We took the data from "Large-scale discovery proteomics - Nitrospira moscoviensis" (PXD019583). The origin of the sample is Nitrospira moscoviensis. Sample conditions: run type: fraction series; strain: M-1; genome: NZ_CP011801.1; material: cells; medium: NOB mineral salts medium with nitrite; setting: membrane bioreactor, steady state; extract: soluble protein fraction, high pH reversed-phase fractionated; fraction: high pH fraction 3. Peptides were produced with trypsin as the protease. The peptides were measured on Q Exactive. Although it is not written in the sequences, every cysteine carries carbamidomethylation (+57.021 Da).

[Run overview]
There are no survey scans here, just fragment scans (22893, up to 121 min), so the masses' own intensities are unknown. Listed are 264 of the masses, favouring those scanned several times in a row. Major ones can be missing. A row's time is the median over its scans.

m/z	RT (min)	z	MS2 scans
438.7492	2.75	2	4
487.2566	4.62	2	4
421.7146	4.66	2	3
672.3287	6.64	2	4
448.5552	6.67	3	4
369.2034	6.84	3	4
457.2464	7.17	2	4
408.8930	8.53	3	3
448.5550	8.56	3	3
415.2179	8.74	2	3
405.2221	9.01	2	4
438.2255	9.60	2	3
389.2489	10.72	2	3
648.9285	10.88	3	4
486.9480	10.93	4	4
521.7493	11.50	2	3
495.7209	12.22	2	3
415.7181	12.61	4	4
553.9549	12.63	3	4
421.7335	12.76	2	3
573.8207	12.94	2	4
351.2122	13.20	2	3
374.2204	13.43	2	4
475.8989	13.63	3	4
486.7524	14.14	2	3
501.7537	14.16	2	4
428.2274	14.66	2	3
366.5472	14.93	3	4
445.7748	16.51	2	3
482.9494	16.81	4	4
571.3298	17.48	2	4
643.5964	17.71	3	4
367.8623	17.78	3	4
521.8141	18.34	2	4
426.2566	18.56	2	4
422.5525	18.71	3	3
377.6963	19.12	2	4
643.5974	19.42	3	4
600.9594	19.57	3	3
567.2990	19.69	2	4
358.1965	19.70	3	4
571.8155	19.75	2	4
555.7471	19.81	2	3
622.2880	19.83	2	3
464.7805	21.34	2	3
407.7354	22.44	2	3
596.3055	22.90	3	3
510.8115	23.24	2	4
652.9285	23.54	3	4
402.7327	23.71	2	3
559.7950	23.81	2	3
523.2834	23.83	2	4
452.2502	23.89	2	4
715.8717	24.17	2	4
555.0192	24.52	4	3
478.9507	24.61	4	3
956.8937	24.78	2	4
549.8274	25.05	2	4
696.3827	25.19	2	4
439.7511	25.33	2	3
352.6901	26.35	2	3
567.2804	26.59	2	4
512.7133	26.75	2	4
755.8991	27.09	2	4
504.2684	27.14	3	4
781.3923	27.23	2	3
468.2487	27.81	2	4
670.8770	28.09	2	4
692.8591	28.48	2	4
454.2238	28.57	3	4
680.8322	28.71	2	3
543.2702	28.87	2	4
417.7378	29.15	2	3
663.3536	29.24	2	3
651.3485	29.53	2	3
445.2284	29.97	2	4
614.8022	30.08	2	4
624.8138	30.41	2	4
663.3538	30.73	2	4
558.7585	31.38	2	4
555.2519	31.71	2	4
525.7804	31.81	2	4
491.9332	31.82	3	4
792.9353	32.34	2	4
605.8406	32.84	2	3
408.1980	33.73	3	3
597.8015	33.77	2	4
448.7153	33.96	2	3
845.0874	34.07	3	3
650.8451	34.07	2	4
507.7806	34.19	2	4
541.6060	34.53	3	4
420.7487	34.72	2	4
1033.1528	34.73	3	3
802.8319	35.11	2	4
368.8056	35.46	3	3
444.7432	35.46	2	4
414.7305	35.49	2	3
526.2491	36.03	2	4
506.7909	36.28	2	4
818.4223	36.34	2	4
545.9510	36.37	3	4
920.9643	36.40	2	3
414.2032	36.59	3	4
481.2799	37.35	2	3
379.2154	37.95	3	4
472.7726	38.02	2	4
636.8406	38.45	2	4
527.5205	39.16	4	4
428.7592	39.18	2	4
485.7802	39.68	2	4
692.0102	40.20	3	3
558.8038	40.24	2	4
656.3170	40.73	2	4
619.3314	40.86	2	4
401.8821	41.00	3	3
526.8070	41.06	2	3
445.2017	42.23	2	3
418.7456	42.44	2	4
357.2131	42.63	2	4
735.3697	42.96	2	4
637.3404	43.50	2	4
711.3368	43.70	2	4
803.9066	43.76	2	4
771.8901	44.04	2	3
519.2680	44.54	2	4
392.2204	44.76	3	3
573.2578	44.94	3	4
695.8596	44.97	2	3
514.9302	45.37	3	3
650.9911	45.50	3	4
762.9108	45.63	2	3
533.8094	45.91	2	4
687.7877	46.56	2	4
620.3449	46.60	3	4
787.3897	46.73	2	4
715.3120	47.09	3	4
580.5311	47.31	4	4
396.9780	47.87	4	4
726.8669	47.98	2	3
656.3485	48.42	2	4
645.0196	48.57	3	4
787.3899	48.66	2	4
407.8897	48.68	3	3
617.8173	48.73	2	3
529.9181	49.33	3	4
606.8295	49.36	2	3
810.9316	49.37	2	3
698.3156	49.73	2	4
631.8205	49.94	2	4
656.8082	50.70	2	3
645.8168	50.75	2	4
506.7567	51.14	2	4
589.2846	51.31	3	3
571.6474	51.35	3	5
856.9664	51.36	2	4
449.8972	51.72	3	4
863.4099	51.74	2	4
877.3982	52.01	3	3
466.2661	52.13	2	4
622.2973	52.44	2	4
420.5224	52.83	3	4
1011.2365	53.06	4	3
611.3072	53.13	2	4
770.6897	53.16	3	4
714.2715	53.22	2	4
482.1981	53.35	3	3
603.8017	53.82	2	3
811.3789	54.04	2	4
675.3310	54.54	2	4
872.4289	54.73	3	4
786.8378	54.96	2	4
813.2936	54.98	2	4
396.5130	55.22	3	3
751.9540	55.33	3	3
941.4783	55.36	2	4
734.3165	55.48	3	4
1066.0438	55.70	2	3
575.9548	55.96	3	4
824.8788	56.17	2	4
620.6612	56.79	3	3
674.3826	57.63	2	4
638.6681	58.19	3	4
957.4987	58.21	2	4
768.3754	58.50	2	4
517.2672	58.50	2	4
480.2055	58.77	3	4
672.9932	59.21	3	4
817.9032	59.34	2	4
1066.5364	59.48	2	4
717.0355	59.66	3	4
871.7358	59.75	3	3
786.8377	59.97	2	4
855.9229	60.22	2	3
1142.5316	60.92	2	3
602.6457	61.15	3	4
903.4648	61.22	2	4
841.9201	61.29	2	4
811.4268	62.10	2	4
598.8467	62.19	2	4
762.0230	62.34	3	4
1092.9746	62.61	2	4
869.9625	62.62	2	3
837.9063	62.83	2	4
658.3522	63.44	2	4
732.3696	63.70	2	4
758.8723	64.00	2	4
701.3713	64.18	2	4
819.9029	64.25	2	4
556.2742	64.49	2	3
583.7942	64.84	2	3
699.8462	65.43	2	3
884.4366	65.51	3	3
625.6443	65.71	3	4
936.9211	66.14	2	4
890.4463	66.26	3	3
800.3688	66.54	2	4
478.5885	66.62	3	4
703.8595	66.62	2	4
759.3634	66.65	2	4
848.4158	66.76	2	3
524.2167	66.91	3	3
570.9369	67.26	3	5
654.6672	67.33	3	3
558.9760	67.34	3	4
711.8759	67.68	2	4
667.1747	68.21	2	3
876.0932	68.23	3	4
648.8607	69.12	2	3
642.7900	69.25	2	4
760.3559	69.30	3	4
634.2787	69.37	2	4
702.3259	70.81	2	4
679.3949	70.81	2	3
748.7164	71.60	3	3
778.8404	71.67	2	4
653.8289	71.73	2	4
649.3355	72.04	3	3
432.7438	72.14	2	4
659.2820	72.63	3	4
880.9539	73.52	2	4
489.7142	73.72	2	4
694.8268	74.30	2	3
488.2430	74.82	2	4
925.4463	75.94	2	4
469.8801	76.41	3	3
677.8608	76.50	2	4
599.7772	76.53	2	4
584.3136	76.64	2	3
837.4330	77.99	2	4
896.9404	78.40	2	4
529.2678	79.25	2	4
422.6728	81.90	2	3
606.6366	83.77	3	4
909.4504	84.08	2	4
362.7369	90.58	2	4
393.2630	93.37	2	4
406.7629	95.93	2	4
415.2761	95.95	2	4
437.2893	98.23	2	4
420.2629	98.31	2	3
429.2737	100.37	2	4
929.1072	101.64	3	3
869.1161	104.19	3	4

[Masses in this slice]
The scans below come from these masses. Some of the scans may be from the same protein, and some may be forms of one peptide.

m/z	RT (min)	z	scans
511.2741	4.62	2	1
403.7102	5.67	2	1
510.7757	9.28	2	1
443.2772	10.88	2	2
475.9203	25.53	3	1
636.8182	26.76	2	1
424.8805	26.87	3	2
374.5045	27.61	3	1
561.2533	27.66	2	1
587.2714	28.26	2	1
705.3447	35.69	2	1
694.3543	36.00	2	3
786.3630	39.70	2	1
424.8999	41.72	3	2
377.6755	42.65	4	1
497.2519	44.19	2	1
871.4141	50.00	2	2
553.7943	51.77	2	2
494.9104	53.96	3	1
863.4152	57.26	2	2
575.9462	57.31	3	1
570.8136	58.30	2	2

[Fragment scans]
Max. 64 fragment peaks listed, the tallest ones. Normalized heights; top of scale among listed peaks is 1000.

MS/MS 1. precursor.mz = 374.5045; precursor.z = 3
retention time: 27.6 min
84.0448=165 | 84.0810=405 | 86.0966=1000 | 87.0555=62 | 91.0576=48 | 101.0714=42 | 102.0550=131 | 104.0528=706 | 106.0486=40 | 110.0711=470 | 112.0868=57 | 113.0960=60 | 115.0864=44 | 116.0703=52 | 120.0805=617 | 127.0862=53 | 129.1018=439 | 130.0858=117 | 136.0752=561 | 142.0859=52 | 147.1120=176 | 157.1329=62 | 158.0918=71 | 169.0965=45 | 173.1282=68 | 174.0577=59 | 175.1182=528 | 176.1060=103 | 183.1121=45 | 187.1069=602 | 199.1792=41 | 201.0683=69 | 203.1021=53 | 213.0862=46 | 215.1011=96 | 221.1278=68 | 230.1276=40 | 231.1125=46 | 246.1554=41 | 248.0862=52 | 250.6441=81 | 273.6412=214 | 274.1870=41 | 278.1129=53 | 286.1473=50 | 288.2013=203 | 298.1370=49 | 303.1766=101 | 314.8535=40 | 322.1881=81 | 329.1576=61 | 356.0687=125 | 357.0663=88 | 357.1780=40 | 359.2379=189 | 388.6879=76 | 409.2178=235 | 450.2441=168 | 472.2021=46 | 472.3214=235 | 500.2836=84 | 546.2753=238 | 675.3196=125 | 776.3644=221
Marked peaks: {"104.0528": "immonium M", "120.0805": "immonium F", "175.1182": "y1", "110.0711": "immonium H", "546.2753": "y4", "409.2178": "y3", "776.3644": "y6", "273.6412": "y4^2", "84.0448": "immonium E-H2O", "102.0550": "immonium E", "675.3196": "y5", "322.1881": "y2", "388.6879": "y6^2", "158.0918": "y1-NH3", "329.1576": "y5-H2O^2", "112.0868": "immonium R-NH3"}
ID: MDVTEHSFR
Confidence: 99%
Runners-up: none close
Source protein: Uncharacterized protein (NITMOv2_3875, A0A0K2GI12)

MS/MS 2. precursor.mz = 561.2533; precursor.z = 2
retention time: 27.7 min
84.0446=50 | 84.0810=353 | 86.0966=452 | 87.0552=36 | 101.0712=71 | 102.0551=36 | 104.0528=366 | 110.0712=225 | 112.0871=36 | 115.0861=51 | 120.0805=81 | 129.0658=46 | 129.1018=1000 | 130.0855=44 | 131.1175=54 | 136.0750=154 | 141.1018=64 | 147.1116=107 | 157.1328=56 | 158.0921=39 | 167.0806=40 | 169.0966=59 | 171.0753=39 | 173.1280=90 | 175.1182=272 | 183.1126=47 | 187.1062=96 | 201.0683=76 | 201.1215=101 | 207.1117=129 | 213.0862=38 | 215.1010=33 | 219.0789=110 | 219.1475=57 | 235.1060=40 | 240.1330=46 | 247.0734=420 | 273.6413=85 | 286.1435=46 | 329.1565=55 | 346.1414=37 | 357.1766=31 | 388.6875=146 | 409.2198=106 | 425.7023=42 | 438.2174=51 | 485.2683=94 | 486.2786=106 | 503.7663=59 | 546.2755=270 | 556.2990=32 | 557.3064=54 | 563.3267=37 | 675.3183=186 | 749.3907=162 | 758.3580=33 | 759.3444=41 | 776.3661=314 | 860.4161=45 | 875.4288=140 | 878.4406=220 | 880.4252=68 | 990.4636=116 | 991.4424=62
The same neutral mass as scan 1, at another charge and at about the same time. Recurring here: that scan's y1, y3, y4, y4^2, y5, y6 and y6^2.
Marked peaks: {"247.0734": "b2", "104.0528": "immonium M", "776.3661": "y6", "175.1182": "y1", "546.2755": "y4", "110.0712": "immonium H", "675.3183": "y5", "388.6875": "y6^2", "875.4288": "y7", "207.1117": "int SF-CO", "990.4636": "y8", "219.0789": "a2", "409.2198": "y3", "201.1215": "int VT", "187.1062": "int DV-CO", "173.1280": "int VT-CO", "273.6413": "y4^2", "120.0805": "immonium F", "329.1565": "y5-H2O^2", "438.2174": "y7^2", "84.0446": "immonium E-H2O", "183.1126": "int VT-H2O", "759.3444": "y6-NH3", "235.1060": "int SF", "158.0921": "y1-NH3", "346.1414": "b3", "112.0871": "immonium R-NH3", "102.0551": "immonium E", "215.1010": "int DV", "758.3580": "y6-H2O"}
ID: MDVTEHSFR
Confidence: 99%
Runners-up: none close
Source protein: Uncharacterized protein (NITMOv2_3875, A0A0K2GI12)

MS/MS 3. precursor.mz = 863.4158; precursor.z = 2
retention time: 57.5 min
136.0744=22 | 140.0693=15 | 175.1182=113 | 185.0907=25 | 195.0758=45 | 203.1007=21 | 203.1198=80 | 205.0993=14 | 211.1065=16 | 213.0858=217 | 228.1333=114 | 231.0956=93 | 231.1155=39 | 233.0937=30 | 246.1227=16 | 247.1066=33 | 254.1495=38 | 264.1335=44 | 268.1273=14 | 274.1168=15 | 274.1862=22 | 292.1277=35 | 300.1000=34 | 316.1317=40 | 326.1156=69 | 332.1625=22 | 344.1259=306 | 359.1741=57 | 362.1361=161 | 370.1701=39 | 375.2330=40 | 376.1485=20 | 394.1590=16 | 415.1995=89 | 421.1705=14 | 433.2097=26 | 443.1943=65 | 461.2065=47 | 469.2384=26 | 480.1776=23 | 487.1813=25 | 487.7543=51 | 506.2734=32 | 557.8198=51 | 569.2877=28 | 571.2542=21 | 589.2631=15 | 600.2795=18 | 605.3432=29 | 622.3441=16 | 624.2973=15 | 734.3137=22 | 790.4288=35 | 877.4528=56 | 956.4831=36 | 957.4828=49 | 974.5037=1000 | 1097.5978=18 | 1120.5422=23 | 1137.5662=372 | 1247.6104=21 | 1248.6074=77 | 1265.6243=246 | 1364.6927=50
Marked peaks: {"974.5037": "y9", "1137.5662": "y10", "344.1259": "b3-H2O", "1265.6243": "y11", "213.0858": "b2-H2O", "362.1361": "b3", "228.1333": "int VQ", "175.1182": "y1", "231.0956": "b2", "203.1198": "int MV-CO", "1248.6074": "y11-NH3", "443.1943": "b4-H2O", "359.1741": "int MVQ", "877.4528": "y8", "487.7543": "y9^2", "1364.6927": "y12", "957.4828": "y9-NH3", "461.2065": "b4", "264.1335": "int QY-CO", "375.2330": "y3", "370.1701": "int PSGQ", "231.1155": "int MV", "292.1277": "int QY", "506.2734": "y4", "233.0937": "int TM", "605.3432": "y5", "569.2877": "y10^2", "469.2384": "int PSGQV", "433.2097": "a4", "185.0907": "int PS", "1120.5422": "y10-NH3", "332.1625": "int TMV", "136.0744": "immonium Y", "274.1862": "y2", "734.3137": "b6-H2O", "203.1007": "a2", "1247.6104": "y11-H2O", "571.2542": "b5-H2O", "600.2795": "int PSGQVM", "589.2631": "b5", "205.0993": "int TM-CO"}
ID: ETMVQYPSGQVMTVR
Confidence: 99%
Runners-up: none close
Source protein: Dienelactone hydrolase-like enzyme (NITMOv2_1414, A0A0K2GA41)

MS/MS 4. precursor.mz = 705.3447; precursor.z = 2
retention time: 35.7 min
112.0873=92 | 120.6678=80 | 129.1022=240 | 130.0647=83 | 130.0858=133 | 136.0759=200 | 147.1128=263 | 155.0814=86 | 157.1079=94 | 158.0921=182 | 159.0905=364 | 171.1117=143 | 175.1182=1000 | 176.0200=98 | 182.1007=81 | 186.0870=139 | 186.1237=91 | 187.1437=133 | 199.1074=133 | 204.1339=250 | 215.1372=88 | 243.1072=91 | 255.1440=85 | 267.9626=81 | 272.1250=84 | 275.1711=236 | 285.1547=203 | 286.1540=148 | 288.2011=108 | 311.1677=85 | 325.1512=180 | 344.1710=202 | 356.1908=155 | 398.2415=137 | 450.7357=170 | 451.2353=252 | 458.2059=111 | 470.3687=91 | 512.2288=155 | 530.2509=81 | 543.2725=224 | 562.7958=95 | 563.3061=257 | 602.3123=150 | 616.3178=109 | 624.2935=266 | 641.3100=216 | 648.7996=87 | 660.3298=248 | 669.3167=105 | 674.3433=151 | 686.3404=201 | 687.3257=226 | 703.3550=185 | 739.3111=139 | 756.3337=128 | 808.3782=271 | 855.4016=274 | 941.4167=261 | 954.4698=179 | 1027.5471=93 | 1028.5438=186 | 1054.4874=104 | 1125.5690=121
Marked peaks: {"808.3782": "b8", "147.1128": "y1", "941.4167": "y9", "204.1339": "y2", "129.1022": "y1-H2O", "275.1711": "y3", "285.1547": "b3", "356.1908": "b4", "602.3123": "y6", "171.1117": "b2", "739.3111": "y7", "130.0858": "y1-NH3", "1054.4874": "y10", "186.1237": "y2-H2O", "243.1072": "int GNA", "648.7996": "y13^2"}
ID: LGNALTTDPTEAGK plus a sodium ion in place of a proton (+21.982 Da), site not determined
Confidence: 90%
Runners-up: none close
Source protein: Dienelactone hydrolase-like enzyme (NITMOv2_1414, A0A0K2GA41)

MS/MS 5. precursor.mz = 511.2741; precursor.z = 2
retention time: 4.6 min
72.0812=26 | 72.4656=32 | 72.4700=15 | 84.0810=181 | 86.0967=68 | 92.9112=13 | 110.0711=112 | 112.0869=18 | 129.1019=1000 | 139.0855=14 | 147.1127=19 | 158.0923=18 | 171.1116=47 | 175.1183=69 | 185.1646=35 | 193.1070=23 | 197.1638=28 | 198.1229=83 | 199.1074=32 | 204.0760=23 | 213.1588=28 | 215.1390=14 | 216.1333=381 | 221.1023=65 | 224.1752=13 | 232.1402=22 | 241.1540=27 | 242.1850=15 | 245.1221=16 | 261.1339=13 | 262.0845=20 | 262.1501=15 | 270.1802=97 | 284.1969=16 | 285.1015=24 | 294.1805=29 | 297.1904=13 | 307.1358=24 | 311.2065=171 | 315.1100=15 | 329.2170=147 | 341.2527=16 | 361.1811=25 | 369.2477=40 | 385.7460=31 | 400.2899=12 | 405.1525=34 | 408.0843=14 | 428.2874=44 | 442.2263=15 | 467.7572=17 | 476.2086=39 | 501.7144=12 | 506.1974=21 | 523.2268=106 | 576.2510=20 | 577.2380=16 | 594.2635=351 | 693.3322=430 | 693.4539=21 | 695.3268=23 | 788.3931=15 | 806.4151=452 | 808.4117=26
Marked peaks: {"806.4151": "y7", "693.3322": "y6", "216.1333": "b2", "594.2635": "y5", "84.0810": "immonium K-NH3", "311.2065": "b3-H2O", "329.2170": "b3", "523.2268": "y4", "198.1229": "b2-H2O", "175.1183": "y1", "86.0967": "immonium L/I", "171.1116": "int VA", "428.2874": "b4", "185.1646": "int LV-CO", "405.1525": "y3-NH3", "199.1074": "b2-NH3", "213.1588": "int LV", "72.0812": "immonium V", "506.1974": "y4-NH3", "262.0845": "int TC", "576.2510": "y5-H2O", "112.0869": "immonium R-NH3", "158.0923": "y1-NH3", "467.7572": "y8^2", "577.2380": "y5-NH3", "245.1221": "y2-NH3", "341.2527": "int KLV", "284.1969": "int LVA", "242.1850": "int KL", "262.1501": "y2", "400.2899": "a4"}
ID: SKLVATCSR
Confidence: 99%
Runners-up: none close
Source protein: Nicotinate-nucleotide--dimethylbenzimidazole phosphoribosyltransferase (cobT, A0A0K2GBR3)

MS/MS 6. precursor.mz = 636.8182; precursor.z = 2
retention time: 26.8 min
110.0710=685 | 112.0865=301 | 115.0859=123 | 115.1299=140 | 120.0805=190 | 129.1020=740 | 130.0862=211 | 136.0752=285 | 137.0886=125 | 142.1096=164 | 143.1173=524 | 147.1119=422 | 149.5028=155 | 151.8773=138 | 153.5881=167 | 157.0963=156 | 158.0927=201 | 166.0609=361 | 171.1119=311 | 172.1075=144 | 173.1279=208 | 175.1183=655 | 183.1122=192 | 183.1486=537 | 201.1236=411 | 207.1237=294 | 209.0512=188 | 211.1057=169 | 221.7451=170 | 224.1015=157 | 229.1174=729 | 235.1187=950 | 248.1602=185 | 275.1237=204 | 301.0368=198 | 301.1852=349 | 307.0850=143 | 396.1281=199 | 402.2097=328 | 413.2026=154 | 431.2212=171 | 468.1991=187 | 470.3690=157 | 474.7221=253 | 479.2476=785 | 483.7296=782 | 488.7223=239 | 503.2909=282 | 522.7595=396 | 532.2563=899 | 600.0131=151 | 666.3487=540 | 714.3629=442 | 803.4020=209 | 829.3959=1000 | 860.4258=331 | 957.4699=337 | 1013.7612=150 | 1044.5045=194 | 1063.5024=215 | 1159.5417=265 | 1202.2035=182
Marked peaks: {"479.2476": "y8^2", "229.1174": "b2", "110.0710": "immonium H", "175.1183": "y1", "666.3487": "y5", "201.1236": "a2", "522.7595": "y9^2", "957.4699": "y8", "860.4258": "y7", "402.2097": "y6^2", "112.0865": "immonium R-NH3", "136.0752": "immonium Y", "503.2909": "y4", "1159.5417": "y10", "803.4020": "y6", "158.0927": "y1-NH3", "1044.5045": "y9", "211.1057": "b2-H2O", "413.2026": "b4"}
ID: IDSPGHYQSLR
Confidence: 99%
Runners-up: none close
Source protein: Conserved exported protein (NITMOv2_1358, A0A0K2G9Y7)

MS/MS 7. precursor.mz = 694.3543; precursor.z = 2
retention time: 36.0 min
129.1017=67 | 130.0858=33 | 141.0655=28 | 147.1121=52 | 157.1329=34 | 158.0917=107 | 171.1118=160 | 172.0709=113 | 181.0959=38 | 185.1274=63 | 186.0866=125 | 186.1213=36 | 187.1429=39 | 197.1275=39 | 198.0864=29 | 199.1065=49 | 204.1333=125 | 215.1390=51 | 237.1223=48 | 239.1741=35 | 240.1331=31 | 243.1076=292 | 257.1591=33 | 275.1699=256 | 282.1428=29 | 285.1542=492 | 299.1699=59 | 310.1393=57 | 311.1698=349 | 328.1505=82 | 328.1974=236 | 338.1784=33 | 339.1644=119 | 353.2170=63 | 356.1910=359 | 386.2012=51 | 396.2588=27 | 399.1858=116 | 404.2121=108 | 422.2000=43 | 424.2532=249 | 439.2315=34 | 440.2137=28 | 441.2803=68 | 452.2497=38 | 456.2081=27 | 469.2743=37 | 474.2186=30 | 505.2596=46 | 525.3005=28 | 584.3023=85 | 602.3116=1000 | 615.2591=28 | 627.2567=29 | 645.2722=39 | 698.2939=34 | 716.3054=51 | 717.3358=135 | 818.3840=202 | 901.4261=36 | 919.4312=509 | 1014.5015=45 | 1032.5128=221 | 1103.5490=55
Relative to scan 4, the neutral mass is about 21.98 Da lighter. Recurring here: that scan's b2, b3, b4, y1, y2, y3 and y6. Moved by the same mass: that scan's y7 to 717.3358, y9 to 919.4312, y10 to 1032.5128.
Marked peaks: {"602.3116": "y6", "919.4312": "y9", "285.1542": "b3", "356.1910": "b4", "243.1076": "int GNA", "275.1699": "y3", "328.1974": "a4", "1032.5128": "y10", "818.3840": "y8", "171.1118": "b2", "717.3358": "y7", "204.1333": "y2", "186.0866": "int NA", "339.1644": "b4-NH3", "399.1858": "int PTEA", "172.0709": "int GN", "404.2121": "y4", "158.0917": "int NA-CO", "584.3023": "y6-H2O", "328.1505": "int PTE", "441.2803": "a5", "129.1017": "y1-H2O", "185.1274": "int AL", "299.1699": "int NAL", "310.1393": "int PTE-H2O", "1103.5490": "y11", "147.1121": "y1", "386.2012": "y4-H2O", "215.1390": "int LT", "199.1065": "int PT", "505.2596": "y5", "1014.5015": "y10-H2O", "197.1275": "int LT-H2O", "187.1429": "int LT-CO", "452.2497": "b5-NH3", "181.0959": "int PT-H2O", "469.2743": "b5", "186.1213": "y2-H2O", "901.4261": "y9-H2O", "157.1329": "int AL-CO", "338.1784": "b4-H2O", "257.1591": "a3", "130.0858": "y1-NH3", "456.2081": "int PTEAG"}
ID: LGNALTTDPTEAGK
Confidence: 99%
Runners-up: none close
Source protein: Dienelactone hydrolase-like enzyme (NITMOv2_1414, A0A0K2GA41)

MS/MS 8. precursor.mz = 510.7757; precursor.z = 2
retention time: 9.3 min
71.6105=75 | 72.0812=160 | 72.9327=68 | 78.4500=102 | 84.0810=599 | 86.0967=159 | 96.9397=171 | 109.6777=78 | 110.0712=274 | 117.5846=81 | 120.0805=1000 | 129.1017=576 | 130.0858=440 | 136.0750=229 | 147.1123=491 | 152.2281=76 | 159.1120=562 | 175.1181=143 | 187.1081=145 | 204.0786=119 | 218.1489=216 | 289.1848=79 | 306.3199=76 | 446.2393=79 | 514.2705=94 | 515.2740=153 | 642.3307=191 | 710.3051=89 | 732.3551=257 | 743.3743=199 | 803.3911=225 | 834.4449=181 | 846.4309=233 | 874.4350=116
Marked peaks: {"84.0810": "immonium K-NH3", "129.1017": "y1-H2O", "159.1120": "a2", "147.1123": "y1", "130.0858": "y1-NH3", "732.3551": "b6", "136.0750": "immonium Y", "803.3911": "b7", "218.1489": "y2", "834.4449": "y7", "72.0812": "immonium V", "515.2740": "y5", "187.1081": "b2", "874.4350": "b8", "289.1848": "y3"}
ID: SVYRPEAAK
Confidence: 99%
Runners-up: none close
Source protein: Dienelactone hydrolase-like enzyme (NITMOv2_1414, A0A0K2GA41)

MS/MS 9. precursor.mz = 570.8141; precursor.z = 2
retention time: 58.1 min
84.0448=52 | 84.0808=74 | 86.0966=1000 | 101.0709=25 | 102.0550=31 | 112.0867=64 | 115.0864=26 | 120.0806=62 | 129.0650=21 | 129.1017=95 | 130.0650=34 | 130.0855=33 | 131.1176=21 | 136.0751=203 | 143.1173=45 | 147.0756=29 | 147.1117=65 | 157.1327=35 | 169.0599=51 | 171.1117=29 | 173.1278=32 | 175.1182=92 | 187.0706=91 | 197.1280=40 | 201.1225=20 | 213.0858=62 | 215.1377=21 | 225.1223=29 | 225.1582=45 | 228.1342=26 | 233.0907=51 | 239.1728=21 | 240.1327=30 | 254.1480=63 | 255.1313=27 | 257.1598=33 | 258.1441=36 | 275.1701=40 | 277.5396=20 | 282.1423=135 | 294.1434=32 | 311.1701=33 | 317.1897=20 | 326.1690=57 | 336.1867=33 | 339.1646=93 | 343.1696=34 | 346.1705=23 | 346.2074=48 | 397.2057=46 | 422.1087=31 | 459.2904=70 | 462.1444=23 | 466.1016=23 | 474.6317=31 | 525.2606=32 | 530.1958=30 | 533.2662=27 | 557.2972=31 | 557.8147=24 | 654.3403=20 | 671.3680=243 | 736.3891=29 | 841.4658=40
Marked peaks: {"86.0966": "immonium L/I", "671.3680": "y6", "282.1423": "b3-H2O", "129.1017": "y1-H2O", "339.1646": "b4-H2O", "187.0706": "b2", "84.0808": "immonium K-NH3", "459.2904": "y4", "147.1117": "y1", "213.0858": "int PD", "326.1690": "int LPD", "84.0448": "immonium E-H2O", "169.0599": "b2-H2O", "346.2074": "y3", "397.2057": "int PDLA", "143.1173": "int GL-CO", "841.4658": "y8", "275.1701": "y2", "258.1441": "y2-NH3", "257.1598": "y2-H2O", "130.0855": "y1-NH3", "336.1867": "y6^2", "525.2606": "int PDLAQ", "102.0550": "a1", "171.1117": "int GL", "228.1342": "int GLG", "101.0709": "immonium Q", "654.3403": "y6-NH3"}
ID: EGLGLPDLAQK
Confidence: 99%
Runners-up: none close
Source protein: Uncharacterized protein (NITMOv2_3875, A0A0K2GI12)

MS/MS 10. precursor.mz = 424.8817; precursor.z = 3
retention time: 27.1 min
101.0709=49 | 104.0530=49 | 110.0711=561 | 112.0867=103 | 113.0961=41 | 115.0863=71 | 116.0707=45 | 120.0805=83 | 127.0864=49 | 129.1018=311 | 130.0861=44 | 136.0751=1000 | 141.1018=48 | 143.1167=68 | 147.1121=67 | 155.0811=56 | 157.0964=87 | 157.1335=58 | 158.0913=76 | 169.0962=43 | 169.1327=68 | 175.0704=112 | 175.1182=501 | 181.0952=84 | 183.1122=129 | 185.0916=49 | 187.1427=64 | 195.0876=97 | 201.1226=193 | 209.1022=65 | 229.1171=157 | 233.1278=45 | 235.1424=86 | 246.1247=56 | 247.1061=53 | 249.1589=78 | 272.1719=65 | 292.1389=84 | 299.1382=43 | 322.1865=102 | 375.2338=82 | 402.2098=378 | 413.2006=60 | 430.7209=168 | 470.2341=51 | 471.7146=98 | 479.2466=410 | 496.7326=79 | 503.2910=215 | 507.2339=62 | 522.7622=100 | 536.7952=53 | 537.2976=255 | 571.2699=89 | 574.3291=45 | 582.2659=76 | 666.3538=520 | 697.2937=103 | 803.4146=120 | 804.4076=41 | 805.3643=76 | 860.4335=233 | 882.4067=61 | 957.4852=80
The same neutral mass as scan 6, in a different charge state and at about the same time. The peaks in common include that scan's y4, y5, y6, y6^2, y7, y8, y8^2 and y9^2.
Marked peaks: {"136.0751": "immonium Y", "110.0711": "immonium H", "666.3538": "y5", "175.1182": "y1", "479.2466": "y8^2", "402.2098": "y6^2", "860.4335": "y7", "503.2910": "y4", "201.1226": "a2", "430.7209": "y7^2", "229.1171": "b2", "803.4146": "y6", "112.0867": "immonium R-NH3", "522.7622": "y9^2", "195.0876": "int GH", "571.2699": "y10-H2O^2", "157.0964": "int SP-CO", "292.1389": "int PGH", "375.2338": "y3", "957.4852": "y8", "158.0913": "y1-NH3", "413.2006": "b4", "155.0811": "int PG", "101.0709": "immonium Q", "127.0864": "int PG-CO", "185.0916": "int SP"}
ID: IDSPGHYQSLR
Confidence: 99%
Runners-up: none close
Source protein: Conserved exported protein (NITMOv2_1358, A0A0K2G9Y7)

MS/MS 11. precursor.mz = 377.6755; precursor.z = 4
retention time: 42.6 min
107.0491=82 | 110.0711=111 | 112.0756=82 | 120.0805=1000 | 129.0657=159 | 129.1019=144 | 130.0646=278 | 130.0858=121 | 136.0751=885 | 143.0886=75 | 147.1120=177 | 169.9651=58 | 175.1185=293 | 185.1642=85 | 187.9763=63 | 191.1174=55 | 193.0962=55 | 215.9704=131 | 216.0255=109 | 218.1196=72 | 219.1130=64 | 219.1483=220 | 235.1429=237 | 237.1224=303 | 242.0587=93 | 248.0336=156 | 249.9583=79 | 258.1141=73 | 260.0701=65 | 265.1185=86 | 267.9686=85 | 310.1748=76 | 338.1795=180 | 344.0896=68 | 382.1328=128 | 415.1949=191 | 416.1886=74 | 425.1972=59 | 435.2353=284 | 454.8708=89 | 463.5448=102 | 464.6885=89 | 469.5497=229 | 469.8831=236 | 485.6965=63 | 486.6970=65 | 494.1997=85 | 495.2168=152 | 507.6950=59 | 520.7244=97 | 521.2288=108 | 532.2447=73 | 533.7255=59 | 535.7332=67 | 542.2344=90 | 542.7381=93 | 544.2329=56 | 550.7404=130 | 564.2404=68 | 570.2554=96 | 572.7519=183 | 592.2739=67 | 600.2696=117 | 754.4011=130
Marked peaks: no ion series assigned
ID: no confident match

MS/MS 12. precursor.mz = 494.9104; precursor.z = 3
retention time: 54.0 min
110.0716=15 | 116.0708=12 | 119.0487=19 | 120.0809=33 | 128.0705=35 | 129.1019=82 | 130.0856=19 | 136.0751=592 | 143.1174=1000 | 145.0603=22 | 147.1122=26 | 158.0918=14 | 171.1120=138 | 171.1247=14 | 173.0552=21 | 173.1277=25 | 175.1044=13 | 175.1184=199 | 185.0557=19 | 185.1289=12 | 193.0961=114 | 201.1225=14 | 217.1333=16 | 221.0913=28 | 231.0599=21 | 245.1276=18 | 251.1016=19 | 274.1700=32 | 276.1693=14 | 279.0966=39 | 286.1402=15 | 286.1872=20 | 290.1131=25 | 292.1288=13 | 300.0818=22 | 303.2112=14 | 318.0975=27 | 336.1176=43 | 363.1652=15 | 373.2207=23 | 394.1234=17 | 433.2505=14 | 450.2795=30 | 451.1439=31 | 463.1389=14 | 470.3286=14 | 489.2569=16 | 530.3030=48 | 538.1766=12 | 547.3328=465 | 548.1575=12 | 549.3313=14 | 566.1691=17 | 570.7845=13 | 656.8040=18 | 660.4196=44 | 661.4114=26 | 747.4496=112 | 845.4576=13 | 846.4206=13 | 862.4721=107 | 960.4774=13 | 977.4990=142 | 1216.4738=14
Marked peaks: {"143.1174": "a2", "136.0751": "immonium Y", "547.3328": "y4", "175.1184": "y1", "977.4990": "y8", "171.1120": "b2", "193.0961": "int GY-CO", "747.4496": "y6", "862.4721": "y7", "530.3030": "y4-NH3", "660.4196": "y5", "336.1176": "int DGY", "279.0966": "int YD", "120.0809": "immonium F", "274.1700": "y4^2", "451.1439": "int DGYD", "450.2795": "y3", "221.0913": "int GY", "173.1277": "int SI-CO", "373.2207": "int PFK", "145.0603": "int DG-CO", "231.0599": "int DD", "173.0552": "int DG", "286.1872": "y2-NH3", "251.1016": "int YD-CO", "245.1276": "int PF", "656.8040": "y11^2", "394.1234": "int YDD", "217.1333": "y3-NH3^2", "489.2569": "y8^2", "286.1402": "b3", "433.2505": "y3-NH3", "201.1225": "int SI", "276.1693": "int FK", "303.2112": "y2", "158.0918": "y1-NH3", "960.4774": "y8-NH3", "570.7845": "y9^2", "845.4576": "y7-NH3"}
ID: GIDGYDDSIPFKR
Confidence: 99%
Runners-up: none close
Source protein: Conserved exported protein (NITMOv2_1358, A0A0K2G9Y7)

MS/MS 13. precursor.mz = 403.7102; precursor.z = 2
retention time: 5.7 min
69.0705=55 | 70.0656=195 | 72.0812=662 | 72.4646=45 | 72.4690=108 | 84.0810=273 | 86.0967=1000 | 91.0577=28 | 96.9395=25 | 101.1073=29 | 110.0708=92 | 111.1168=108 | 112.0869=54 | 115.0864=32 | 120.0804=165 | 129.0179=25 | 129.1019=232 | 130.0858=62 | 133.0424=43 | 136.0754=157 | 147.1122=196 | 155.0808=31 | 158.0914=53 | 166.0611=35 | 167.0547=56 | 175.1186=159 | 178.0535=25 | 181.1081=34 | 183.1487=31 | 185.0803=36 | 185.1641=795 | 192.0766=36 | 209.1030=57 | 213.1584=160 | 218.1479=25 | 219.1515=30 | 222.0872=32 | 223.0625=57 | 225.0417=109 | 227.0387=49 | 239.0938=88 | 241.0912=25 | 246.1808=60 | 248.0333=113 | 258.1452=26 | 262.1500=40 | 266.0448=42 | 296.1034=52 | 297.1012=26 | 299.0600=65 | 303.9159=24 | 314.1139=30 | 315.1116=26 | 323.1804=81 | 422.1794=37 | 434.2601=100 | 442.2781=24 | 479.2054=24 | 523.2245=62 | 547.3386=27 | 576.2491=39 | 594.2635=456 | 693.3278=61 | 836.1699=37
Relative to scan 5, the neutral mass is about 215.13 Da lighter. Shared peaks include scan 5's y1, y2, y4, y5 and y6. Moved by the same mass: that scan's b4 to 213.1584 (b2 here).
Marked peaks: {"86.0967": "immonium L/I", "185.1641": "a2", "72.0812": "immonium V", "594.2635": "y5", "213.1584": "b2", "175.1186": "y1", "523.2245": "y4", "693.3278": "y6", "112.0869": "immonium R-NH3", "158.0914": "y1-NH3", "133.0424": "immonium C(cam)", "262.1500": "y2", "576.2491": "y5-H2O", "422.1794": "y3"}
ID: LVATCSR
Confidence: 99%
Runners-up: none close
Source protein: Nicotinate-nucleotide--dimethylbenzimidazole phosphoribosyltransferase (cobT, A0A0K2GBR3)

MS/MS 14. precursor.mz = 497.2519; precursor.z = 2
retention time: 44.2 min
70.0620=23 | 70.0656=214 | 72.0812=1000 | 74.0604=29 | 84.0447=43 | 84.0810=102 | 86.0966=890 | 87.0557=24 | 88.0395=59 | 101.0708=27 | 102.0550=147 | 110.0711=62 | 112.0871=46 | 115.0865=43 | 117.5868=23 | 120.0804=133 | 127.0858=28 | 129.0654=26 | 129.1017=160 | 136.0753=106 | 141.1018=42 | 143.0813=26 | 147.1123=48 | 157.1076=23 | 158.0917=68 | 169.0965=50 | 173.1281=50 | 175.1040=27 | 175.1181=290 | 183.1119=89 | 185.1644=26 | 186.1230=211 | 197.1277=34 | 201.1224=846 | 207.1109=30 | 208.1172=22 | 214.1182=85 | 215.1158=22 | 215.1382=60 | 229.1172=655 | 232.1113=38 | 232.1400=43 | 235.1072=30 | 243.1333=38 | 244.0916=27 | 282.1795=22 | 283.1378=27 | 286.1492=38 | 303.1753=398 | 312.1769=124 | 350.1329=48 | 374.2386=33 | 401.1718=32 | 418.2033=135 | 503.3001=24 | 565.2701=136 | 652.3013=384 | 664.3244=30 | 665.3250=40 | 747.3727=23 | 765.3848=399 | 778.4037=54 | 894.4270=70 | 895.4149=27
Marked peaks: {"72.0812": "immonium V", "86.0966": "immonium L/I", "201.1224": "a2", "229.1172": "b2", "765.3848": "y7", "303.1753": "y3", "652.3013": "y6", "175.1181": "y1", "102.0550": "immonium E", "565.2701": "y5", "418.2033": "y4", "120.0804": "immonium F", "894.4270": "y8", "158.0917": "y1-NH3", "215.1382": "int EL-CO", "88.0395": "immonium D", "350.1329": "int SFD", "112.0871": "immonium R-NH3", "232.1400": "y2", "84.0447": "immonium E-H2O", "286.1492": "y3-NH3", "243.1333": "int EL", "401.1718": "y4-NH3", "207.1109": "int SF-CO", "235.1072": "int SF", "101.0708": "int AG-CO", "283.1378": "y5^2", "244.0916": "int DAG", "129.0654": "int AG", "747.3727": "y7-H2O", "157.1076": "y1-H2O", "215.1158": "y2-NH3"}
ID: VELSFDAGR
Confidence: 99%
Runners-up: none close
Source protein: Conserved exported protein (NITMOv2_1358, A0A0K2G9Y7)

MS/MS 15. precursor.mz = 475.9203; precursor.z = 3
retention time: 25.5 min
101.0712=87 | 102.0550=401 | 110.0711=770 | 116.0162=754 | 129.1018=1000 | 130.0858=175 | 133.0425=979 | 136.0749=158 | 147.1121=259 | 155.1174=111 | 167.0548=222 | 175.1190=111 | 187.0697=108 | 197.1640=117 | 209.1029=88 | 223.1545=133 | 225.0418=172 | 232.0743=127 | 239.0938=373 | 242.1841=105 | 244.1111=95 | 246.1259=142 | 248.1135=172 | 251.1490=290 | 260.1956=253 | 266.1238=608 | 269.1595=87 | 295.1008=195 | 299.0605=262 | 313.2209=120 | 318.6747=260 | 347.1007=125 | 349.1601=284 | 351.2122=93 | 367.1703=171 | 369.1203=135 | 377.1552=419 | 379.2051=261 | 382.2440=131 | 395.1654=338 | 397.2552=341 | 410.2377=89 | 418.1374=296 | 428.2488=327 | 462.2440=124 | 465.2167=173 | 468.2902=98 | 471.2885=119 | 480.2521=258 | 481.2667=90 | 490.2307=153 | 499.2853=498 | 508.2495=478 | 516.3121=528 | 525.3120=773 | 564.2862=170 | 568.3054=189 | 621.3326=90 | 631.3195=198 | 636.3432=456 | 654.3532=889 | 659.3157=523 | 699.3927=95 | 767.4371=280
Marked peaks: {"129.1018": "y1-H2O", "110.0711": "immonium H", "266.1238": "b3", "147.1121": "y1", "480.2521": "b10-NH3^2", "631.3195": "b13-H2O^2", "130.0858": "y1-NH3", "465.2167": "b5", "248.1135": "b3-H2O", "564.2862": "b6", "481.2667": "y9^2", "209.1029": "b2", "101.0712": "immonium Q"}
ID: HAGAQVVVVDM[+15.9949]GVK
Confidence: 90%
Runners-up: none close
Source protein: Nicotinate-nucleotide--dimethylbenzimidazole phosphoribosyltransferase (cobT, A0A0K2GBR3)

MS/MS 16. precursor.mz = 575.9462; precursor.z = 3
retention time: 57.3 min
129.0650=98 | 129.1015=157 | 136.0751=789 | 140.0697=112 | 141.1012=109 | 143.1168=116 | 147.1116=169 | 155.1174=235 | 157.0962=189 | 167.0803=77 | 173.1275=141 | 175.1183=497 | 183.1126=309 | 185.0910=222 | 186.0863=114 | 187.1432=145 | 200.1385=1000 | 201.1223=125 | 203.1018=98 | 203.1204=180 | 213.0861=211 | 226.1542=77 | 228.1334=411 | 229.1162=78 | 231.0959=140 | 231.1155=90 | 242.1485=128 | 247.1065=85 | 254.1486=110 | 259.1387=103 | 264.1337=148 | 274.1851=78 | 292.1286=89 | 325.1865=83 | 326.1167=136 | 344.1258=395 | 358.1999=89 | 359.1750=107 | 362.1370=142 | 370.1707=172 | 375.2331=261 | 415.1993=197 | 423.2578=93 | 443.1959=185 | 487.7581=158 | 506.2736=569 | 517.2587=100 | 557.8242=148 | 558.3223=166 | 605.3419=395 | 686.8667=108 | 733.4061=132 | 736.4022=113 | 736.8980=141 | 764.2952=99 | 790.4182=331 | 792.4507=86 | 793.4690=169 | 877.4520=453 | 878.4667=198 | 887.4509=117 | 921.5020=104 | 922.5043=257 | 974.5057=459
The same neutral mass as scan 3, at another charge and at about the same time. Recurring here: that scan's y1, y2, y3, y4, y5, y8, y9 and y9^2.
Marked peaks: {"200.1385": "int VQ-CO", "136.0751": "immonium Y", "506.2736": "y4", "175.1183": "y1", "974.5057": "y9", "877.4520": "y8", "228.1334": "int VQ", "344.1258": "b3-H2O", "605.3419": "y5", "790.4182": "y7", "183.1126": "int TV-H2O", "375.2331": "y3", "185.0910": "int PS", "213.0861": "b2-H2O", "157.0962": "int PS-CO", "443.1959": "b4-H2O", "203.1204": "int MV-CO", "370.1707": "int PSGQ", "487.7581": "y9^2", "264.1337": "int QY-CO", "362.1370": "b3", "173.1275": "int TV-CO", "231.0959": "b2", "733.4061": "y6", "201.1223": "int TV", "186.0863": "int GQ", "359.1750": "int MVQ", "203.1018": "a2", "231.1155": "int MV", "292.1286": "int QY", "358.1999": "y6-H2O^2", "274.1851": "y2", "167.0803": "int PS-H2O"}
ID: ETMVQYPSGQVMTVR
Confidence: 99%
Runners-up: none close
Source protein: Dienelactone hydrolase-like enzyme (NITMOv2_1414, A0A0K2GA41)

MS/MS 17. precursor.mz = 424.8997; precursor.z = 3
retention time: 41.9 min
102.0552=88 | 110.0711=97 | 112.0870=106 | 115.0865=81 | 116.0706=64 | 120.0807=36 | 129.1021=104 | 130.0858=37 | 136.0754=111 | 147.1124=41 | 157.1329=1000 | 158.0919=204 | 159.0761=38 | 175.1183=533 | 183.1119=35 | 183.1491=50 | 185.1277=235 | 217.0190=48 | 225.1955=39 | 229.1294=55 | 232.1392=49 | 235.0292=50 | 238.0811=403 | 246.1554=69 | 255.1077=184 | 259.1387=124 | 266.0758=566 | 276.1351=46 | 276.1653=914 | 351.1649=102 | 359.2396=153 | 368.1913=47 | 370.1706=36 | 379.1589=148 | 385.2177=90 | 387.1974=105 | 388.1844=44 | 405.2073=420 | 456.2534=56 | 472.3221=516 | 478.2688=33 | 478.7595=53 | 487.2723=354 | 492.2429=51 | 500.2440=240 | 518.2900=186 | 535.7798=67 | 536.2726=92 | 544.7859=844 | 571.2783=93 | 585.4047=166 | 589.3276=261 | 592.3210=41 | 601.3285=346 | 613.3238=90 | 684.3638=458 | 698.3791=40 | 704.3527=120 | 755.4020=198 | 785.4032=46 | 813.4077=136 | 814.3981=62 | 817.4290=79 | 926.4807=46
Marked peaks: {"157.1329": "a2", "276.1653": "y2", "544.7859": "y9^2", "175.1183": "y1", "684.3638": "b6", "405.2073": "y3", "487.2723": "y8^2", "601.3285": "y10^2", "589.3276": "y5", "500.2440": "int DRLD", "185.1277": "b2", "158.0919": "y1-NH3", "755.4020": "b7", "518.2900": "y4", "259.1387": "y2-NH3", "704.3527": "y6", "112.0870": "immonium R-NH3", "387.1974": "y3-H2O", "536.2726": "y9-NH3^2", "385.2177": "int LDR", "102.0552": "immonium E", "535.7798": "y9-H2O^2", "456.2534": "b4", "478.7595": "y8-NH3^2", "388.1844": "y3-NH3", "592.3210": "y10-H2O^2", "478.2688": "y8-H2O^2"}
ID: ALDRLDALETR
Confidence: 99%
Runners-up: none close
Source protein: Putative Cell division protein ZapB (NITMOv2_4173, A0A0K2GHV9)

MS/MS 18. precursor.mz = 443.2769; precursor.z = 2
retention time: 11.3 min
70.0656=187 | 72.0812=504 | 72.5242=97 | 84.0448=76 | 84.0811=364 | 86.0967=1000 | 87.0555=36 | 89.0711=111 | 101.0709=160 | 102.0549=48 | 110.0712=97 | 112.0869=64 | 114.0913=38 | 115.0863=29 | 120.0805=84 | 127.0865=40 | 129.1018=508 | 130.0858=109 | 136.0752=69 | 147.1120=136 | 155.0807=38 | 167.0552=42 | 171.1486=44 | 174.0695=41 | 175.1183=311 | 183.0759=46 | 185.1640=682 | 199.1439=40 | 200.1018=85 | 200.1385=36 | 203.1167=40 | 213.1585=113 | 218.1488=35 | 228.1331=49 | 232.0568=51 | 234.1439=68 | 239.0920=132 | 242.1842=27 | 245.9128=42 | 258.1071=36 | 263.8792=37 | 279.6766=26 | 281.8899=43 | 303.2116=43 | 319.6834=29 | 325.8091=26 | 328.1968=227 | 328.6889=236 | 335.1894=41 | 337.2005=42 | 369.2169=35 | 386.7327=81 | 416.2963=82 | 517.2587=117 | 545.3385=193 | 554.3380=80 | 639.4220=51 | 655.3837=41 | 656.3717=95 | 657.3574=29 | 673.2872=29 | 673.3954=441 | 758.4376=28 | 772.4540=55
Marked peaks: {"86.0967": "immonium L/I", "185.1640": "a2", "72.0812": "immonium V", "673.3954": "y5", "84.0811": "immonium K-NH3", "175.1183": "y1", "328.6889": "y5-NH3^2", "328.1968": "y5-H2O^2", "545.3385": "y4", "101.0709": "immonium Q", "213.1585": "b2", "656.3717": "y5-NH3", "416.2963": "y3", "386.7327": "y6^2", "84.0448": "immonium E-H2O", "112.0869": "immonium R-NH3", "772.4540": "y6", "228.1331": "int VQ", "102.0549": "immonium E", "303.2116": "y2", "337.2005": "y5^2", "655.3837": "y5-H2O", "200.1385": "int VQ-CO", "258.1071": "int QE", "242.1842": "int LK"}
ID: LVQELKR
Confidence: 99%
Runners-up: none close
Source protein: Putative Cell division protein ZapB (NITMOv2_4173, A0A0K2GHV9)

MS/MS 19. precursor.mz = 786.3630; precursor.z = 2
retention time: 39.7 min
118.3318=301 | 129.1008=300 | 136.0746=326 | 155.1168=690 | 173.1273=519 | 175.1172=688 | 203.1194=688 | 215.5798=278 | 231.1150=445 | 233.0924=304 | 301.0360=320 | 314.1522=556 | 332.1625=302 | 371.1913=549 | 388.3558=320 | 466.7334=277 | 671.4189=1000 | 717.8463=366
Marked peaks: no ion series assigned
ID: unidentified

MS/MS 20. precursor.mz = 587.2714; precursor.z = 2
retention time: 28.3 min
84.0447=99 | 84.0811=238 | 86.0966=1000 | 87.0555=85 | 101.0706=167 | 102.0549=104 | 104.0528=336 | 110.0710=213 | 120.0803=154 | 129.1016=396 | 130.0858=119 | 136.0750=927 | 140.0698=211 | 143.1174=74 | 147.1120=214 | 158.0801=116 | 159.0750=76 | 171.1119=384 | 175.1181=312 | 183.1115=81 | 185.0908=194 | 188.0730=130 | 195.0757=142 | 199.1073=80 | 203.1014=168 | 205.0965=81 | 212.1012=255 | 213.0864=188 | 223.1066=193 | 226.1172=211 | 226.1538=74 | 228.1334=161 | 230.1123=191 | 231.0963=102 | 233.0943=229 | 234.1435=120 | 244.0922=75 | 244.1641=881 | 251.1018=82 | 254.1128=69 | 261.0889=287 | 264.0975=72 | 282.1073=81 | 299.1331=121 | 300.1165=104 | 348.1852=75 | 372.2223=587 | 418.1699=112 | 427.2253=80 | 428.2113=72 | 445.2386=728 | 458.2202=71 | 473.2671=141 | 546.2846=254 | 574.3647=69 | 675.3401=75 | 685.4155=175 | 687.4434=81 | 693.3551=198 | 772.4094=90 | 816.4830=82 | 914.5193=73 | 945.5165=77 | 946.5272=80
Marked peaks: {"136.0750": "immonium Y", "445.2386": "y4", "129.1016": "y1-H2O", "546.2846": "y5", "84.0811": "immonium K-NH3", "147.1120": "y1", "693.3551": "y6", "213.0864": "b2-H2O", "203.1014": "a2", "120.0803": "immonium F", "299.1331": "int PNS", "234.1435": "y2", "130.0858": "y1-NH3", "102.0549": "a1", "300.1165": "b3-H2O", "231.0963": "b2", "84.0447": "immonium E-H2O", "87.0555": "immonium N", "427.2253": "y4-H2O", "675.3401": "y6-H2O", "348.1852": "y3", "428.2113": "y4-NH3"}
ID: ETSYFTPNSK
Confidence: 99%
Runners-up: none close
Source protein: Conserved exported protein (NITMOv2_1358, A0A0K2G9Y7)
Probably mixed in: METQVLTPQK, charge 2, m/z 587.81; its peaks: b2 261.0889, y3 372.2223, y4 473.2671, y6 685.4155, y8 914.5193

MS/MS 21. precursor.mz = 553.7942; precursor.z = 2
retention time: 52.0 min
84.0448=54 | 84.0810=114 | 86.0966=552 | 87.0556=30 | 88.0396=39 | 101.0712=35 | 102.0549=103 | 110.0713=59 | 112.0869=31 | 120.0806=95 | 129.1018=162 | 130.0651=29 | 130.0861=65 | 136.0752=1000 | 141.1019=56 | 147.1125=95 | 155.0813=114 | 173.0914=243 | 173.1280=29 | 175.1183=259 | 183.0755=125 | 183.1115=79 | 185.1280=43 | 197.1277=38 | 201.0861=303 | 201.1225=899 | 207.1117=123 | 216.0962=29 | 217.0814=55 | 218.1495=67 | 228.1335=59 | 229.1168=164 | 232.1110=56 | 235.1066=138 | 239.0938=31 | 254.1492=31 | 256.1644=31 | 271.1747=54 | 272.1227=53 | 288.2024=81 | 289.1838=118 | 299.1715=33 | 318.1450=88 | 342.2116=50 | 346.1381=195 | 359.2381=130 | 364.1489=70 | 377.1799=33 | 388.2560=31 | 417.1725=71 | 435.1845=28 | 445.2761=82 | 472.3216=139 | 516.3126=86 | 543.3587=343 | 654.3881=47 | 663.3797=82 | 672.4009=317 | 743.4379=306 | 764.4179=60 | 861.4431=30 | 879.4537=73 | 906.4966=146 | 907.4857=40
Marked peaks: {"136.0752": "immonium Y", "86.0966": "immonium L/I", "543.3587": "y5", "672.4009": "y6", "743.4379": "y7", "201.0861": "b2", "175.1183": "y1", "173.0914": "a2", "346.1381": "b3-H2O", "906.4966": "y8", "472.3216": "y4", "235.1066": "int AY", "359.2381": "y3", "183.0755": "b2-H2O", "207.1117": "int AY-CO", "102.0549": "a1", "288.2024": "y2", "417.1725": "b4-H2O", "364.1489": "b3", "84.0448": "immonium E-H2O", "271.1747": "y2-NH3", "272.1227": "int AEA", "342.2116": "y3-NH3", "654.3881": "y6-H2O", "185.1280": "int AL", "112.0869": "immonium R-NH3", "256.1644": "int ALA", "435.1845": "b4"}
ID: EAYAEALALR
Confidence: 99%
Runners-up: none close
Source protein: Thiamine-phosphate synthase (thiE, A0A0K2GC15)

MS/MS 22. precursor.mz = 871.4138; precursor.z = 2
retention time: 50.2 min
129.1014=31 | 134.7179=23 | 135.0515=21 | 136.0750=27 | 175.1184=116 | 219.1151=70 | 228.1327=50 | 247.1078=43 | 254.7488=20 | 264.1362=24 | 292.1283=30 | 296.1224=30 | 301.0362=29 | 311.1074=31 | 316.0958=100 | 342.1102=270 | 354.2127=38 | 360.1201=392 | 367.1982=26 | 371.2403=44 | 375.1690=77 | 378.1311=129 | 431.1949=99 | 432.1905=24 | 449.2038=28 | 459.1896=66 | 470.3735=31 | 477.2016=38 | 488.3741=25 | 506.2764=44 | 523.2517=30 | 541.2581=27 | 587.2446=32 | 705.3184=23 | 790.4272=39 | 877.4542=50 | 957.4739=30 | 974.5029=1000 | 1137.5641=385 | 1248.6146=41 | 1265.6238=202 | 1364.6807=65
Compared with scan 3, this peptide measures about 16.00 Da heavier. Shared peaks include scan 3's y1, y4, y8, y9, y10, y11 and y12. Shifted by that mass: scan 3's b3 to 378.1311, b4 to 477.2016.
Marked peaks: {"974.5029": "y9", "360.1201": "b3-H2O", "1137.5641": "y10", "1265.6238": "y11", "378.1311": "b3", "175.1184": "y1", "375.1690": "int M[+15.9949]VQ", "219.1151": "int M[+15.9949]V-CO", "459.1896": "b4-H2O", "1364.6807": "y12", "228.1327": "int VQ", "877.4542": "y8", "506.2764": "y4", "247.1078": "int M[+15.9949]V", "1248.6146": "y11-NH3", "790.4272": "y7", "477.2016": "b4", "587.2446": "b5-H2O", "957.4739": "y9-NH3", "292.1283": "int QY", "449.2038": "a4", "136.0750": "immonium Y", "541.2581": "b5-CH4SO"}
ID: ETM[+15.9949]VQYPSGQVMTVR
Confidence: 99%
Runners-up: none close
Source protein: Dienelactone hydrolase-like enzyme (NITMOv2_1414, A0A0K2GA41)

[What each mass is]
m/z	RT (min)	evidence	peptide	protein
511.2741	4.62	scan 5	SKLVATCSR	cobT
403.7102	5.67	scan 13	LVATCSR	cobT
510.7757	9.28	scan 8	SVYRPEAAK	Dienelactone hydrolase-like enzyme (A0A0K2GA41)
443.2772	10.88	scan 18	LVQELKR	Putative Cell division protein ZapB (A0A0K2GHV9)
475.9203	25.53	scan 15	HAGAQVVVVDM[+15.9949]GVK	cobT
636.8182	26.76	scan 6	IDSPGHYQSLR	Conserved exported protein (A0A0K2G9Y7)
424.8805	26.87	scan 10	IDSPGHYQSLR	Conserved exported protein (A0A0K2G9Y7)
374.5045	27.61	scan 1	MDVTEHSFR	Uncharacterized protein (A0A0K2GI12)
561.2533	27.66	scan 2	MDVTEHSFR	Uncharacterized protein (A0A0K2GI12)
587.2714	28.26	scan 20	ETSYFTPNSK	Conserved exported protein (A0A0K2G9Y7)
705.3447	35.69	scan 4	LGNALTTDPTEAGK plus a sodium ion in place of a proton (+21.982 Da), site not determined	Dienelactone hydrolase-like enzyme (A0A0K2GA41)
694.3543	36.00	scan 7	LGNALTTDPTEAGK	Dienelactone hydrolase-like enzyme (A0A0K2GA41)
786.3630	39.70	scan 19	not assigned	-
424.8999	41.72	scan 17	ALDRLDALETR	Putative Cell division protein ZapB (A0A0K2GHV9)
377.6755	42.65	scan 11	not assigned	-
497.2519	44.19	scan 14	VELSFDAGR	Conserved exported protein (A0A0K2G9Y7)
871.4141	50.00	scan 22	ETM[+15.9949]VQYPSGQVMTVR	Dienelactone hydrolase-like enzyme (A0A0K2GA41)
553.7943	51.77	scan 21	EAYAEALALR	thiE
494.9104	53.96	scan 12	GIDGYDDSIPFKR	Conserved exported protein (A0A0K2G9Y7)
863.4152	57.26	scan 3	ETMVQYPSGQVMTVR	Dienelactone hydrolase-like enzyme (A0A0K2GA41)
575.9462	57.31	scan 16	ETMVQYPSGQVMTVR	Dienelactone hydrolase-like enzyme (A0A0K2GA41)
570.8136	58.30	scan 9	EGLGLPDLAQK	Uncharacterized protein (A0A0K2GI12)

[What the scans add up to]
- Scans 1, 2 and 9: 2 peptides of Uncharacterized protein (NITMOv2_3875, A0A0K2GI12). These scans cover residues 1-9 and 180-190 of its 224 residues.
- Scans 3, 4, 7, 8, 16 and 22: 3 peptides of Dienelactone hydrolase-like enzyme (NITMOv2_1414, A0A0K2GA41). These scans cover residues 7-21, 72-85 and 212-220 of its 235 residues.
- Scans 5, 13 and 15: 3 peptides of Nicotinate-nucleotide--dimethylbenzimidazole phosphoribosyltransferase (cobT, A0A0K2GBR3). These scans cover residues 2-10 and 104-117 of its 352 residues.
- Scans 6, 10, 12, 14 and 20: 4 peptides of Conserved exported protein (NITMOv2_1358, A0A0K2G9Y7). These scans cover residues 48-57, 153-165, 237-247 and 267-275 of its 345 residues.
- Scans 17 and 18: 2 peptides of Putative Cell division protein ZapB (NITMOv2_4173, A0A0K2GHV9). These scans cover residues 2-12 and 19-25 of its 84 residues.